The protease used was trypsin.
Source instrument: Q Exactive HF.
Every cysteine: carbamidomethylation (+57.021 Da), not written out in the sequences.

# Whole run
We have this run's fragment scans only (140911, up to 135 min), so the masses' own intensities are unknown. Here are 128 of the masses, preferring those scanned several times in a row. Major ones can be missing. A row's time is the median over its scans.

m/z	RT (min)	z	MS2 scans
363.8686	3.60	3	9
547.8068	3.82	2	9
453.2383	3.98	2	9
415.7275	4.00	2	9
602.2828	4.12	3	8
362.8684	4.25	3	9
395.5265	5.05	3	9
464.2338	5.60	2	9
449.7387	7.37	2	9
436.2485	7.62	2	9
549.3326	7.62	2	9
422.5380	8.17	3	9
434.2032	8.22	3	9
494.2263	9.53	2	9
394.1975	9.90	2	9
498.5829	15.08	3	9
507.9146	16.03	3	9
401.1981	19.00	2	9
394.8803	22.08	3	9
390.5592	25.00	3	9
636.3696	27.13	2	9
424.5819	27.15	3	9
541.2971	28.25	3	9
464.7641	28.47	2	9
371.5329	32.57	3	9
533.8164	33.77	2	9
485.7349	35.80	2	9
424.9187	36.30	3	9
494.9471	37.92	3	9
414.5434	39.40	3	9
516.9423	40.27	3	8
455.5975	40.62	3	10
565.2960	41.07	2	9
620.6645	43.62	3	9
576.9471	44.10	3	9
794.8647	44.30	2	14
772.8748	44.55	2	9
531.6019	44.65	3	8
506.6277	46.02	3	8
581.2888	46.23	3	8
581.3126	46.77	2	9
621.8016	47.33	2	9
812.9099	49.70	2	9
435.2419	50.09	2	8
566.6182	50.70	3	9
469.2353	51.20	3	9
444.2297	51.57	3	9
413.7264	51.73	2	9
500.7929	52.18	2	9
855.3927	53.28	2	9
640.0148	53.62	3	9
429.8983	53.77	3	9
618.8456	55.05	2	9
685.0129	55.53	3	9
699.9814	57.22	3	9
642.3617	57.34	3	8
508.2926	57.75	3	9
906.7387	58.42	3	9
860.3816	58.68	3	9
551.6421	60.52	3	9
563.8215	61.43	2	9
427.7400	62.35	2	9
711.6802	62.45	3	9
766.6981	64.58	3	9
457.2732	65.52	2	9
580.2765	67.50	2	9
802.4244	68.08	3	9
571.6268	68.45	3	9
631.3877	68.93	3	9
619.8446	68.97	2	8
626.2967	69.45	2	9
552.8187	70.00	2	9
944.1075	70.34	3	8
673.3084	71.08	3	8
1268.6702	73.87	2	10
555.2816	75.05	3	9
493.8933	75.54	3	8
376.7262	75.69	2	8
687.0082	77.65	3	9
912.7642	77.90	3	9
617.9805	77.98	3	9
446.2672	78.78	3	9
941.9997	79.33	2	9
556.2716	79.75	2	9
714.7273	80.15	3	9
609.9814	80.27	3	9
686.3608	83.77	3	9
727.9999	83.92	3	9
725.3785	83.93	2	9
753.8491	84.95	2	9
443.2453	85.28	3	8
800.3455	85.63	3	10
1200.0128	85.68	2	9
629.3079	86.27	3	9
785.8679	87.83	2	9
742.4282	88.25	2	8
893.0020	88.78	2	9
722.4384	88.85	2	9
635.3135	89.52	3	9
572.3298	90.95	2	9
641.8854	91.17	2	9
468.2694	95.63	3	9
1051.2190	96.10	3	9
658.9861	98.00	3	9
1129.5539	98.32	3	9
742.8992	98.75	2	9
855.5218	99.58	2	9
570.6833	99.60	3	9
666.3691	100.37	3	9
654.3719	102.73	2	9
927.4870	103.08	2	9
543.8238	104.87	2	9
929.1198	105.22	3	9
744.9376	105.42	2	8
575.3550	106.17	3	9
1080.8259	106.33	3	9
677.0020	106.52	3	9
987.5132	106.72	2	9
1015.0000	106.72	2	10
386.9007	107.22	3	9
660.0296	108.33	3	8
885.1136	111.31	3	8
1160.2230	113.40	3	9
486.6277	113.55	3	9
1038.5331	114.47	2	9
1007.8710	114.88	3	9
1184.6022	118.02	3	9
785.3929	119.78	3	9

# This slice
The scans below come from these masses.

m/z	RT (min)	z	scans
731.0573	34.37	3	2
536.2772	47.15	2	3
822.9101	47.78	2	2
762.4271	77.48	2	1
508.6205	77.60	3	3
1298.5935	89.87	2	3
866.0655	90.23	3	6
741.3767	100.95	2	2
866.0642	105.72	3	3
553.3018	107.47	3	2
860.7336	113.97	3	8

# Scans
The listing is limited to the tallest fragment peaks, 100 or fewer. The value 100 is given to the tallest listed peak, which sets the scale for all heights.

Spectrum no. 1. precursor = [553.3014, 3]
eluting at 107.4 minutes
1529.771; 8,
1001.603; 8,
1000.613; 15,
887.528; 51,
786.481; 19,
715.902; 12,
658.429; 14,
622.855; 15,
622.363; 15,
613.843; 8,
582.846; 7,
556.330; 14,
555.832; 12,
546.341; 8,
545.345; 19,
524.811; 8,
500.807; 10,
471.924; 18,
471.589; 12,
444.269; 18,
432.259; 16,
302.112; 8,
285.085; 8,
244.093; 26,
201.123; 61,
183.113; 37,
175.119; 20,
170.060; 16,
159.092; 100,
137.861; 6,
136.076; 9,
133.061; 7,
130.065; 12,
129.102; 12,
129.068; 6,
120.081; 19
Possible peptides:
1. EVWDQLTQLLKER | 99%
Ions assigned: 159.092 [W immonium] | 175.119 [y1] | 201.123 [a2] | 244.093 [int DQ] | 302.112 [int WD] | 432.259 [y3] | 444.269 [y7(2+)] | 500.807 [y8(2+)] | 545.345 [y4] | 555.832 [y9-H2O(2+)] | 556.330 [y9-NH3(2+)] | 613.843 [y10-NH3(2+)] | 622.363 [y10(2+)] | 658.429 [y5] | 786.481 [y6] | 887.528 [y7] | 1000.613 [y8]

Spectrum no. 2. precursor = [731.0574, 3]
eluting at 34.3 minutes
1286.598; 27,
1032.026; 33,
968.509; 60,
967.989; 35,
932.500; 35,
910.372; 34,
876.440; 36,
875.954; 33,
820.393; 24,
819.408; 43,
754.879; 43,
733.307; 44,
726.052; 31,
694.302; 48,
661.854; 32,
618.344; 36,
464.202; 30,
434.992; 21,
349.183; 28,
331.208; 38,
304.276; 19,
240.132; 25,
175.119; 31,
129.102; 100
Possible peptides:
1. KQALLEADVGAHQDRIDGVR | 90%
Ions assigned: 175.119 [y1] | 240.132 [b2-NH3] | 331.208 [y3] | 661.854 [y12(2+)] | 754.879 [y14(2+)] | 819.408 [y15(2+)] | 875.954 [y16(2+)] | 932.500 [y17(2+)] | 967.989 [y18(2+)] | 1032.026 [y19(2+)]

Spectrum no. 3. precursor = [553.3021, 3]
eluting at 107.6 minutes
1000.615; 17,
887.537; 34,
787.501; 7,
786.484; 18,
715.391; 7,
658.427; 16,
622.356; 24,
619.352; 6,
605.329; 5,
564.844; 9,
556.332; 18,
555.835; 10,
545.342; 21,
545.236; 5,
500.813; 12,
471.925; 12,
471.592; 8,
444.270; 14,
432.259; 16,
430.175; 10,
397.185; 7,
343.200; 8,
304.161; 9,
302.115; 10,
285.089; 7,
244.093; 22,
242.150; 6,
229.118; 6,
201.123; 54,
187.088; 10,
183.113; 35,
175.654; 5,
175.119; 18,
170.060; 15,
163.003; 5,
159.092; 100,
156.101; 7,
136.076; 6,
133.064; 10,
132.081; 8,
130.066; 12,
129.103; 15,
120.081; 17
The same precursor as scan 1 and at about the same time. Recurring here: that scan's y4, y5, y6, y7, y7(2+), y8, y8(2+) and y10(2+).
Possible peptides:
1. EVWDQLTQLLKER | 99%
Ions assigned: 159.092 [W immonium] | 175.119 [y1] | 201.123 [a2] | 229.118 [b2] | 242.150 [int QL] | 244.093 [int DQ] | 302.115 [int WD] | 304.161 [y2] | 343.200 [int QLT] | 397.185 [b3-H2O] | 430.175 [int WDQ] | 432.259 [y3] | 444.270 [y7(2+)] | 500.813 [y8(2+)] | 545.342 [y4] | 555.835 [y9-H2O(2+)] | 556.332 [y9-NH3(2+)] | 564.844 [y9(2+)] | 622.356 [y10(2+)] | 658.427 [y5] | 715.391 [y11(2+)] | 786.484 [y6] | 887.537 [y7] | 1000.615 [y8]

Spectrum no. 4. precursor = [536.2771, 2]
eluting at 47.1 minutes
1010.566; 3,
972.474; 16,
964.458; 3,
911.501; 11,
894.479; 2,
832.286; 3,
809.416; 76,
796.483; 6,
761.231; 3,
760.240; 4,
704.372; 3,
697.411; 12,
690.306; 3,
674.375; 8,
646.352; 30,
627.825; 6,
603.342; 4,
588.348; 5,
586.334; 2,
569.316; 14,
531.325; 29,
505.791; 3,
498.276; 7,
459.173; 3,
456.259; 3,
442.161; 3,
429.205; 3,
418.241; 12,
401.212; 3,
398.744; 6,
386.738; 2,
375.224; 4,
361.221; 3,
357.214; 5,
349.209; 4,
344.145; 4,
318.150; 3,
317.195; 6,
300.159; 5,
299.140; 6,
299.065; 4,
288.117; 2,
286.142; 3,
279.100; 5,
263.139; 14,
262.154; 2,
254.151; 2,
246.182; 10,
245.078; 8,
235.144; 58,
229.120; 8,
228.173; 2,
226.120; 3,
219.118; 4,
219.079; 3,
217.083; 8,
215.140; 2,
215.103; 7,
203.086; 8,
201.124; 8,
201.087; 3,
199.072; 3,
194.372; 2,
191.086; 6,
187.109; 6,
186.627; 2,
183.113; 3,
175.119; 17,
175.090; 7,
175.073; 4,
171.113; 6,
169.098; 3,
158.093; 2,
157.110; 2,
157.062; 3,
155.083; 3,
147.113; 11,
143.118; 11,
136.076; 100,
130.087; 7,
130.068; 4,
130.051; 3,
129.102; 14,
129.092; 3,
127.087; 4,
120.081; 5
Possible peptides:
1. VYYDLTAAR | 99%
Ions assigned: 136.076 [Y immonium] | 157.110 [y1-H2O] | 158.093 [y1-NH3] | 175.119 [y1] | 201.124 [int DL-CO] | 215.140 [int LT] | 229.120 [int DL] | 235.144 [a2] | 263.139 [b2] | 279.100 [int YD] | 317.195 [y3] | 357.214 [int LTAA] | 401.212 [y4-NH3] | 418.241 [y4] | 442.161 [int YYD] | 531.325 [y5] | 646.352 [y6] | 809.416 [y7] | 972.474 [y8]

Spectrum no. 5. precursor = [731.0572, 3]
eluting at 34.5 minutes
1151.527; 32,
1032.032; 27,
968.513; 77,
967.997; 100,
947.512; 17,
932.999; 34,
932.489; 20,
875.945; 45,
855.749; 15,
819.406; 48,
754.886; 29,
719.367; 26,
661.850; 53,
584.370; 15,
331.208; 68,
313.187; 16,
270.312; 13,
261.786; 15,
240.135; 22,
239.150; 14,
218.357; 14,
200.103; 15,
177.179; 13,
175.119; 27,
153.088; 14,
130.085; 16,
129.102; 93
Same precursor as scan 2 and at about the same time. The peaks in common include that scan's y3, y12(2+), y14(2+), y15(2+), y16(2+), y17(2+), y18(2+) and y19(2+).
Possible peptides:
1. KQALLEADVGAHQDRIDGVR | 99%
Ions assigned: 175.119 [y1] | 200.103 [int QA] | 239.150 [b2-H2O] | 240.135 [b2-NH3] | 313.187 [int QAL] | 331.208 [y3] | 661.850 [y12(2+)] | 719.367 [y13(2+)] | 754.886 [y14(2+)] | 819.406 [y15(2+)] | 875.945 [y16(2+)] | 932.489 [y17(2+)] | 932.999 [y17(2+) iso1] | 967.997 [y18(2+)] | 1032.032 [y19(2+)]

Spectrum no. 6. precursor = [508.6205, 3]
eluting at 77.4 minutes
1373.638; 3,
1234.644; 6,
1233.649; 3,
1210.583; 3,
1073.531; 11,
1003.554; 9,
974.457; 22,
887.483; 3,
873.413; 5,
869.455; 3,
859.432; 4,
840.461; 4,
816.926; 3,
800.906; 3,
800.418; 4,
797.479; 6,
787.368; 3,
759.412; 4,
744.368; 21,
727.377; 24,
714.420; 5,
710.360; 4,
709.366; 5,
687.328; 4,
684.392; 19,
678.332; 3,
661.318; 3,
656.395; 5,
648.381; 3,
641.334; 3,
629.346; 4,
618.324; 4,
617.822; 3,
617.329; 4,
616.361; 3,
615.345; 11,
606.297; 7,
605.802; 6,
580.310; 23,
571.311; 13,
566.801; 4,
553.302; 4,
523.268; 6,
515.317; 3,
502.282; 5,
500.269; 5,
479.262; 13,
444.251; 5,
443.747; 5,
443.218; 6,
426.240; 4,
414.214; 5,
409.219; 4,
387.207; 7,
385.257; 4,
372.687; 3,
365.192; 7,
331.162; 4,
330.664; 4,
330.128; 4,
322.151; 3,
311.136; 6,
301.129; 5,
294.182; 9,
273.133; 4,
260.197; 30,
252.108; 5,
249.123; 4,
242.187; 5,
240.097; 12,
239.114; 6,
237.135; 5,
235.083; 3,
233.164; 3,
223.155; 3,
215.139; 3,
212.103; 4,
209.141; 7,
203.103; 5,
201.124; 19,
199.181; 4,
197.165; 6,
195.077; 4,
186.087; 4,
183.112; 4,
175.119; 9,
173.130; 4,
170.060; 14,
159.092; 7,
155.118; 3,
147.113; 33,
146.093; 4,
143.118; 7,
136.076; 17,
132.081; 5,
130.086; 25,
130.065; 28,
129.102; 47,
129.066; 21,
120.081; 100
Possible peptides:
1. KLEEALLFTGQFK | 99%
Ions assigned: 120.081 [F immonium] | 129.102 [y1-H2O] | 130.086 [y1-NH3] | 147.113 [y1] | 242.187 [b2] | 294.182 [y2] | 330.128 [int EEA] | 479.262 [y4] | 500.269 [b4] | 553.302 [b5-H2O] | 571.311 [b5] | 580.310 [y5] | 656.395 [a6] | 684.392 [b6] | 709.366 [y6-H2O] | 727.377 [y6] | 797.479 [b7] | 840.461 [y7]

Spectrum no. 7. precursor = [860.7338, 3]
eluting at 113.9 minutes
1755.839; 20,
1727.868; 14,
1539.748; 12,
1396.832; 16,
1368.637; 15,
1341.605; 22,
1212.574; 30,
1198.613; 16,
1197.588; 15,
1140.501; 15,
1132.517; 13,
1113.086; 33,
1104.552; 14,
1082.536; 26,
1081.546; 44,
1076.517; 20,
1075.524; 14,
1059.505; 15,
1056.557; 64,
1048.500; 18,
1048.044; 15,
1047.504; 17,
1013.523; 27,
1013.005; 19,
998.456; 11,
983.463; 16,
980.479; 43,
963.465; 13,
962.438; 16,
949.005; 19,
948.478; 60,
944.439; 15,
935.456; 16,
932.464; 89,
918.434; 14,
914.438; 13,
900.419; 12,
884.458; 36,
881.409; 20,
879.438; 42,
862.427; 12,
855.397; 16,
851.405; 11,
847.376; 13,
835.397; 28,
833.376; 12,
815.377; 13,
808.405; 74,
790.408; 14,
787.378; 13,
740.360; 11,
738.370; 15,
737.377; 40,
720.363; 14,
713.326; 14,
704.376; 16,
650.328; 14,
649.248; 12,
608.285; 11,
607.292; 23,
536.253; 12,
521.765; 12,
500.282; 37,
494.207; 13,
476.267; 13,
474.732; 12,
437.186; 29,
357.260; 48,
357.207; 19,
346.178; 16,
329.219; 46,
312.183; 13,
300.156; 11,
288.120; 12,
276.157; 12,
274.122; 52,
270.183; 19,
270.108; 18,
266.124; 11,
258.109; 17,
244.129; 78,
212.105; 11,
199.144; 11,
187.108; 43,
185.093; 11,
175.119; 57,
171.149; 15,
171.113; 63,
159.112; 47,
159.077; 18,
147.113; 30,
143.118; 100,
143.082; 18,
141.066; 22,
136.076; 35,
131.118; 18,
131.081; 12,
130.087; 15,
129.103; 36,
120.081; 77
Possible peptides:
1. LCYVALDFEQEMTTAASSSSLEK | 99%
Ions assigned: 120.081 [F immonium] | 129.103 [y1-H2O] | 130.087 [y1-NH3] | 136.076 [Y immonium] | 147.113 [y1] | 244.129 [int TAA] | 274.122 [b2] | 276.157 [y2] | 300.156 [int ALD] | 437.186 [b3] | 476.267 [y4] | 494.207 [int CYVA] | 536.253 [b4] | 607.292 [b5] | 650.328 [y6] | 720.363 [b6] | 737.377 [y7] | 790.408 [y8-H2O] | 808.405 [y8] | 835.397 [b7] | 862.427 [y9-NH3] | 879.438 [y9] | 963.465 [y10-NH3] | 980.479 [y10] | 1081.546 [y11] | 1212.574 [y12] | 1341.605 [y13] | 1368.637 [b11]

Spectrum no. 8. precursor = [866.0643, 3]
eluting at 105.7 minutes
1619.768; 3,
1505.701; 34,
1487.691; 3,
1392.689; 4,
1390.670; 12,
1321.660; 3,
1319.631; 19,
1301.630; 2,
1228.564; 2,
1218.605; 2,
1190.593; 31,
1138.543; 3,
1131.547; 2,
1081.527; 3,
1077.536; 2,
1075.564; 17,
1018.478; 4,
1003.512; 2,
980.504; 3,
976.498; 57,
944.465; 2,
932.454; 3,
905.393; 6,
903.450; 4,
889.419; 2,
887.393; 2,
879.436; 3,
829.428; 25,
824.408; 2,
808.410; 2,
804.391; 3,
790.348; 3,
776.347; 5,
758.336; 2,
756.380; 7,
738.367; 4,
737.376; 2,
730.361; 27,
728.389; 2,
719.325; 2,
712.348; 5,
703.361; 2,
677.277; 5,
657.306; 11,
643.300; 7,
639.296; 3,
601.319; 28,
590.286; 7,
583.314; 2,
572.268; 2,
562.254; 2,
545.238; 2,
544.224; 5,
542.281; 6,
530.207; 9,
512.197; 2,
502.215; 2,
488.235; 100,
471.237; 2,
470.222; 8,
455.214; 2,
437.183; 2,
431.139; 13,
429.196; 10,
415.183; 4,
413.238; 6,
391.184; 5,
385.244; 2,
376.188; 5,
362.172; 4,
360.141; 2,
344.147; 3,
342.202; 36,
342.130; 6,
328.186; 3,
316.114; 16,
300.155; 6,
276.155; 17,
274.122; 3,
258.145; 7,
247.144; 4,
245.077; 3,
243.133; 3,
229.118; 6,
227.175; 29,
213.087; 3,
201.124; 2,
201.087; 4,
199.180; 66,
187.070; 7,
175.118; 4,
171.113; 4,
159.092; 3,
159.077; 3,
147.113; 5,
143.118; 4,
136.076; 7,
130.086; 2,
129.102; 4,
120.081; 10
Relative to scan 7, this peptide measures about 15.99 Da heavier. Shared peaks include that scan's b2, b3, y1, y2, y7, y8, y9 and y11. Shifted by that mass: scan 7's y12 to 1228.564.
Possible peptides:
1. LCYVALDFEQEM[+15.9949]TTAASSSSLEK | 90%
Ions assigned: 120.081 [F immonium] | 129.102 [y1-H2O] | 130.086 [y1-NH3] | 136.076 [Y immonium] | 147.113 [y1] | 258.145 [y2-H2O] | 274.122 [b2] | 276.155 [y2] | 437.183 [b3] | 737.376 [y7] | 808.410 [y8] | 879.436 [y9] | 980.504 [y10] | 1081.527 [y11] | 1228.564 [y12]

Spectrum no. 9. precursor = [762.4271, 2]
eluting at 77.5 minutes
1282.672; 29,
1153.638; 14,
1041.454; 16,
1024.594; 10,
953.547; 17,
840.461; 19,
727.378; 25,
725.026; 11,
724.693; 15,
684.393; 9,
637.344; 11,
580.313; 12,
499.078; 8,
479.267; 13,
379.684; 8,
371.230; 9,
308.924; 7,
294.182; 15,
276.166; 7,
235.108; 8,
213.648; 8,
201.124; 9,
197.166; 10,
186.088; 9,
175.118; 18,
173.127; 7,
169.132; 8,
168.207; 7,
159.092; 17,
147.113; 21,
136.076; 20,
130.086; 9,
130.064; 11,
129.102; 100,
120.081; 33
The same neutral mass as scan 6, at another charge and at about the same time. Shared peaks include scan 6's b6, y1, y2, y4, y5, y6 and y7.
Possible peptides:
1. KLEEALLFTGQFK | 99%
Ions assigned: 120.081 [F immonium] | 129.102 [y1-H2O] | 130.086 [y1-NH3] | 147.113 [y1] | 186.088 [int GQ] | 294.182 [y2] | 371.230 [b3] | 479.267 [y4] | 580.313 [y5] | 684.393 [b6] | 727.378 [y6] | 840.461 [y7] | 953.547 [y8] | 1024.594 [y9] | 1153.638 [y10] | 1282.672 [y11]

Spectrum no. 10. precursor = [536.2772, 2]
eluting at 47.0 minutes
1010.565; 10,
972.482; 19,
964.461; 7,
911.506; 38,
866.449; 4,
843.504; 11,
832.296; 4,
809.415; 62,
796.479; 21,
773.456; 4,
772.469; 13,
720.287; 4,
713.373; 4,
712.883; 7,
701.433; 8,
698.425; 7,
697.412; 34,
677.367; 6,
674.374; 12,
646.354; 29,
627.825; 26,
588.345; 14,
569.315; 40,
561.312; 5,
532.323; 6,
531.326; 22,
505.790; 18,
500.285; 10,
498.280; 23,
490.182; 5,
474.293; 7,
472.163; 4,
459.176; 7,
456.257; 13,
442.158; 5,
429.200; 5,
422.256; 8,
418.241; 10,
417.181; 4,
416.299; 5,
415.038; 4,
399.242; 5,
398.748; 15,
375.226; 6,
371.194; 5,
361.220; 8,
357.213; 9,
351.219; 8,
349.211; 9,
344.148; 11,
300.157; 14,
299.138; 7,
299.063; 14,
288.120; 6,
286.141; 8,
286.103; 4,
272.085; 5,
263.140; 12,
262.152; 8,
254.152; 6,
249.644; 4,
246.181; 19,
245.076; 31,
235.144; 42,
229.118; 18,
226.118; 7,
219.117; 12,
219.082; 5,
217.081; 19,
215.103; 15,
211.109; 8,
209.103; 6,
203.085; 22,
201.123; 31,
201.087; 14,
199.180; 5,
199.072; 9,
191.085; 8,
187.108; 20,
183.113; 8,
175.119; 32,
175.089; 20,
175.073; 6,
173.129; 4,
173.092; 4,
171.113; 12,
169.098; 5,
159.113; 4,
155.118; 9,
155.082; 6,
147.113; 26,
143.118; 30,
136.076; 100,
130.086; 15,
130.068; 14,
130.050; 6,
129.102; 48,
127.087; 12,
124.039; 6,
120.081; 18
Same precursor as scan 4 and at about the same time. The peaks in common include that scan's b2, y1, y4, y5, y6, y7 and y8.
Possible peptides:
1. VYYDLTAAR | 99%
Ions assigned: 136.076 [Y immonium] | 175.119 [y1] | 235.144 [a2] | 263.140 [b2] | 357.213 [int LTAA] | 418.241 [y4] | 531.326 [y5] | 646.354 [y6] | 809.415 [y7] | 972.482 [y8]
Probable co-eluting peptide: DLAALGDKIR, 2+, precursor 536.31. Ions: 229.118 [b2] | 300.157 [b3] | 371.194 [b4] | 416.299 [y3] | 588.345 [y5] | 701.433 [y6] | 772.469 [y7] | 843.504 [y8]

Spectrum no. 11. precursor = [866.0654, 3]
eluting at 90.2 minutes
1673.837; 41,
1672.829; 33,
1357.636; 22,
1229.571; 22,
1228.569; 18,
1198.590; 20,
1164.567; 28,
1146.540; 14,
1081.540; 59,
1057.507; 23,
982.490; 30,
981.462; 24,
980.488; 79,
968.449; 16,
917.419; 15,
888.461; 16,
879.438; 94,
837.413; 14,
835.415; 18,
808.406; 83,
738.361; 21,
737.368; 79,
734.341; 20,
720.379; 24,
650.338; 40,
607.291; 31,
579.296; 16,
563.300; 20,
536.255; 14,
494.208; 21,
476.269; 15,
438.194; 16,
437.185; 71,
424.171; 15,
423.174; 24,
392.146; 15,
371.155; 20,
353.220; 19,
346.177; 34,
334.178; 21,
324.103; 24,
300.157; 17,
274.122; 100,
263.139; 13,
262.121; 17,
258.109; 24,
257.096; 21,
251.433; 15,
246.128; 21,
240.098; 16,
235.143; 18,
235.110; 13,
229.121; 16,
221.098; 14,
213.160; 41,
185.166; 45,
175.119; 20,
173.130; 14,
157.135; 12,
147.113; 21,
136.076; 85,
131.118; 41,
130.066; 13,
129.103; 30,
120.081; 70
Same precursor as scan 8, but 16 min earlier. Recurring here: that scan's b3, y1, y7, y8, y9, y10, y11 and y12.
Possible peptides:
1. LCYVALDFEQEM[+15.9949]TTAASSSSLEK | 99%
Ions assigned: 120.081 [F immonium] | 129.103 [y1-H2O] | 130.066 [y2-NH3(2+)] | 136.076 [Y immonium] | 147.113 [y1] | 229.121 [int LD] | 235.143 [int YV-CO] | 240.098 [int EQ-H2O] | 246.128 [a2] | 258.109 [int EQ] | 263.139 [int YV] | 274.122 [b2] | 300.157 [int ALD] | 324.103 [int CY] | 334.178 [int YVA] | 392.146 [int DFE] | 437.185 [b3] | 476.269 [y4] | 494.208 [int CYVA] | 536.255 [b4] | 563.300 [y5] | 579.296 [a5] | 607.291 [b5] | 650.338 [y6] | 720.379 [b6] | 734.341 [y14-H2O(2+)] | 737.368 [y7] | 808.406 [y8] | 835.415 [b7] | 879.438 [y9] | 980.488 [y10] | 1081.540 [y11] | 1228.569 [y12] | 1229.571 [y12 iso1] | 1357.636 [y13]

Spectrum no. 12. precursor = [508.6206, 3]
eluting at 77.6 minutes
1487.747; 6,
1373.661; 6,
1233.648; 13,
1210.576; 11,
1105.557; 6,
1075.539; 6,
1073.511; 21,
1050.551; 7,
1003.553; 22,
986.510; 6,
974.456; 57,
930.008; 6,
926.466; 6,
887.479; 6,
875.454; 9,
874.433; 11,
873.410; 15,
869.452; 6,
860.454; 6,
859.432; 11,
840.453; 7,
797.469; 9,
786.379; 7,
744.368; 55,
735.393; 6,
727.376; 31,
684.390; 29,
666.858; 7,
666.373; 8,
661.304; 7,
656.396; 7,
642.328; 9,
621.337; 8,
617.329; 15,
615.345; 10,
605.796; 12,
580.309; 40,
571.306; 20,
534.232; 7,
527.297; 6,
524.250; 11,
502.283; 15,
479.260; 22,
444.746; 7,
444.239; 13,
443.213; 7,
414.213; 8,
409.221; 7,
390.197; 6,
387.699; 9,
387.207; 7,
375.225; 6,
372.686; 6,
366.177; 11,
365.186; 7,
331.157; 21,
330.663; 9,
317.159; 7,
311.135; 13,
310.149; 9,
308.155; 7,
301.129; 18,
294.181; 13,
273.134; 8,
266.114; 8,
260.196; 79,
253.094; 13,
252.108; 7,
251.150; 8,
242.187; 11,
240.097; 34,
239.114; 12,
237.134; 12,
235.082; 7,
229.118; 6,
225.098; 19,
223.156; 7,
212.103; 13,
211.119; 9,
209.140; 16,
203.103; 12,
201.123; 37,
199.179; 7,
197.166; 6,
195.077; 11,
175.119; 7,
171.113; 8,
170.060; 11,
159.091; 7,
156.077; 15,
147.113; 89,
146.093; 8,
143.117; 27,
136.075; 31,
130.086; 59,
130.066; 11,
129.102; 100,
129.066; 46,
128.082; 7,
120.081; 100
The same precursor as scan 6 and at about the same time. Shared peaks include scan 6's b6, b7, y1, y2, y4, y5, y6 and y7.
Possible peptides:
1. KLEEALLFTGQFK | 99%
Ions assigned: 120.081 [F immonium] | 129.102 [y1-H2O] | 130.086 [y1-NH3] | 147.113 [y1] | 242.187 [b2] | 294.181 [y2] | 443.213 [int LEEA] | 479.260 [y4] | 571.306 [b5] | 580.309 [y5] | 656.396 [a6] | 684.390 [b6] | 727.376 [y6] | 797.469 [b7] | 840.453 [y7]

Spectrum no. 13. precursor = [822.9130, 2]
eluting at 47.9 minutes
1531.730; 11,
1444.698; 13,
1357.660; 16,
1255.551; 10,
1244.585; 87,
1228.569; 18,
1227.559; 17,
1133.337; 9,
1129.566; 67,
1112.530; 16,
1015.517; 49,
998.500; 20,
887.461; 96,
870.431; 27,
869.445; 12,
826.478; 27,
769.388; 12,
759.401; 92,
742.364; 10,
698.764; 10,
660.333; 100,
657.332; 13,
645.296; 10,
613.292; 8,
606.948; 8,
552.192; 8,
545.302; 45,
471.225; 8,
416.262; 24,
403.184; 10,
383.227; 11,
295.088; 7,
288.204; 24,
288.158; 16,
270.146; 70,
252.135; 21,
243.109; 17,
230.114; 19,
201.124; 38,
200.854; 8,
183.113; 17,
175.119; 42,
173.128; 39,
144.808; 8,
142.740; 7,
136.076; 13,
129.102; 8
Possible peptides:
1. LSSLDNQQVDEQLR | 99%
Ions assigned: 173.128 [a2] | 175.119 [y1] | 183.113 [b2-H2O] | 201.124 [b2] | 243.109 [int NQ] | 270.146 [b3-H2O] | 288.158 [b3] | 288.204 [y2] | 383.227 [b4-H2O] | 403.184 [int SSLD] | 416.262 [y3] | 545.302 [y4] | 613.292 [b6-NH3] | 660.333 [y5] | 742.364 [y6-NH3] | 759.401 [y6] | 869.445 [y7-H2O] | 870.431 [y7-NH3] | 887.461 [y7] | 998.500 [y8-NH3] | 1015.517 [y8] | 1112.530 [y9-NH3] | 1129.566 [y9] | 1227.559 [y10-NH3] | 1228.569 [y10-NH3 iso1] | 1244.585 [y10] | 1357.660 [y11] | 1444.698 [y12] | 1531.730 [y13]

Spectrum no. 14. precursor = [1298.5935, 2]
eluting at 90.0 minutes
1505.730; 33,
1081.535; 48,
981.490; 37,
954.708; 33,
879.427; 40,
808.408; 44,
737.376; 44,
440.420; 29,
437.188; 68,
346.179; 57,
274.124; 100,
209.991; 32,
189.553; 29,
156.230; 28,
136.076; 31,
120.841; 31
Same neutral mass as scan 8, at another charge, but 16 min earlier. Shared peaks include scan 8's b2, b3, y7, y8, y9 and y11.
Possible peptides:
1. LCYVALDFEQEM[+15.9949]TTAASSSSLEK | 90%
Ions assigned: 136.076 [Y immonium] | 274.124 [b2] | 437.188 [b3] | 737.376 [y7] | 808.408 [y8] | 879.427 [y9] | 1081.535 [y11]

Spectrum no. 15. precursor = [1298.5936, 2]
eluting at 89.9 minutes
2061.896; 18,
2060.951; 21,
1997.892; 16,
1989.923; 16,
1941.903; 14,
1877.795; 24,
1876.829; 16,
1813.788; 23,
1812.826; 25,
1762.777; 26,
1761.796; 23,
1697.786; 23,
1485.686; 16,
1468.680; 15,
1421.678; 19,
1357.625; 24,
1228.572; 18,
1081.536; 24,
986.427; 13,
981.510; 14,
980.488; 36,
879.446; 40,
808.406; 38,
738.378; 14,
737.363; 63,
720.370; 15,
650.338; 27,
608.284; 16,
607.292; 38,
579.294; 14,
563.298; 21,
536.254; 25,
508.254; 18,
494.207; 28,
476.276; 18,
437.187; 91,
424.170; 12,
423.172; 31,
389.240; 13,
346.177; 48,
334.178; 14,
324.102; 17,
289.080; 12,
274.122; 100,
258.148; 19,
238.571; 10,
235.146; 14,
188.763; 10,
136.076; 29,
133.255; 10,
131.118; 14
The same precursor as scan 14 and at about the same time. Shared peaks include scan 14's b2, b3, y7, y8, y9 and y11.
Possible peptides:
1. LCYVALDFEQEM[+15.9949]TTAASSSSLEK | 99%
Ions assigned: 136.076 [Y immonium] | 258.148 [y2-H2O] | 274.122 [b2] | 324.102 [int CY] | 334.178 [int YVA] | 389.240 [y3] | 423.172 [int CYV] | 437.187 [b3] | 476.276 [y4] | 494.207 [int CYVA] | 536.254 [b4] | 563.298 [y5] | 579.294 [a5] | 607.292 [b5] | 650.338 [y6] | 720.370 [b6] | 737.363 [y7] | 808.406 [y8] | 879.446 [y9] | 980.488 [y10] | 986.427 [y18-H2O(2+)] | 1081.536 [y11] | 1228.572 [y12] | 1357.625 [y13] | 1421.678 [y14-CH4SO] | 1485.686 [y14] | 1697.786 [y16-CH4SO] | 1761.796 [y16] | 1812.826 [y17-CH4SO] | 1876.829 [y17] | 1989.923 [y18] | 2060.951 [y19]

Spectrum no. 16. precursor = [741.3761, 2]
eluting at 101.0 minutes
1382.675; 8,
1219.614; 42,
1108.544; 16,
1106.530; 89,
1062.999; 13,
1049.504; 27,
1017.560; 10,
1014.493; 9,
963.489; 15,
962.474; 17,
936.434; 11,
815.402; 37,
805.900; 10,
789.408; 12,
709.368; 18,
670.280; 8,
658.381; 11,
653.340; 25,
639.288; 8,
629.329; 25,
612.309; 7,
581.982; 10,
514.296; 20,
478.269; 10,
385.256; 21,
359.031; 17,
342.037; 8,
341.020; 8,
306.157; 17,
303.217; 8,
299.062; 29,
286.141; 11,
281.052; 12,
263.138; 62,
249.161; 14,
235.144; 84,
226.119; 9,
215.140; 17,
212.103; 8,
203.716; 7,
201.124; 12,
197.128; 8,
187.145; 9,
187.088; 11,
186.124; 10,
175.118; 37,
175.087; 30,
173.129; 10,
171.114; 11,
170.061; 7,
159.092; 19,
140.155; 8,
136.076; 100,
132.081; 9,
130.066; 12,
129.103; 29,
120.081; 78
Possible peptides:
1. VYIGSFWDEPLR | 99%
Ions assigned: 120.081 [F immonium] | 136.076 [Y immonium] | 159.092 [W immonium] | 171.114 [int IG] | 175.118 [y1] | 235.144 [a2] | 263.138 [b2] | 385.256 [y3] | 514.296 [y4] | 612.309 [y5-NH3] | 629.329 [y5] | 815.402 [y6] | 962.474 [y7] | 1049.504 [y8] | 1106.530 [y9] | 1219.614 [y10] | 1382.675 [y11]

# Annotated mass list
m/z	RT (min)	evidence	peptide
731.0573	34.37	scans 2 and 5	KQALLEADVGAHQDRIDGVR
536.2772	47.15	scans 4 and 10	VYYDLTAAR
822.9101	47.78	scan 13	LSSLDNQQVDEQLR
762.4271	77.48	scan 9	KLEEALLFTGQFK
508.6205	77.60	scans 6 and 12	KLEEALLFTGQFK
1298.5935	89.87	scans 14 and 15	LCYVALDFEQEM[+15.9949]TTAASSSSLEK
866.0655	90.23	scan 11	LCYVALDFEQEM[+15.9949]TTAASSSSLEK
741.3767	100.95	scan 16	VYIGSFWDEPLR
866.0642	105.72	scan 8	LCYVALDFEQEM[+15.9949]TTAASSSSLEK
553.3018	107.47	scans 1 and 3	EVWDQLTQLLKER
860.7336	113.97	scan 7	LCYVALDFEQEMTTAASSSSLEK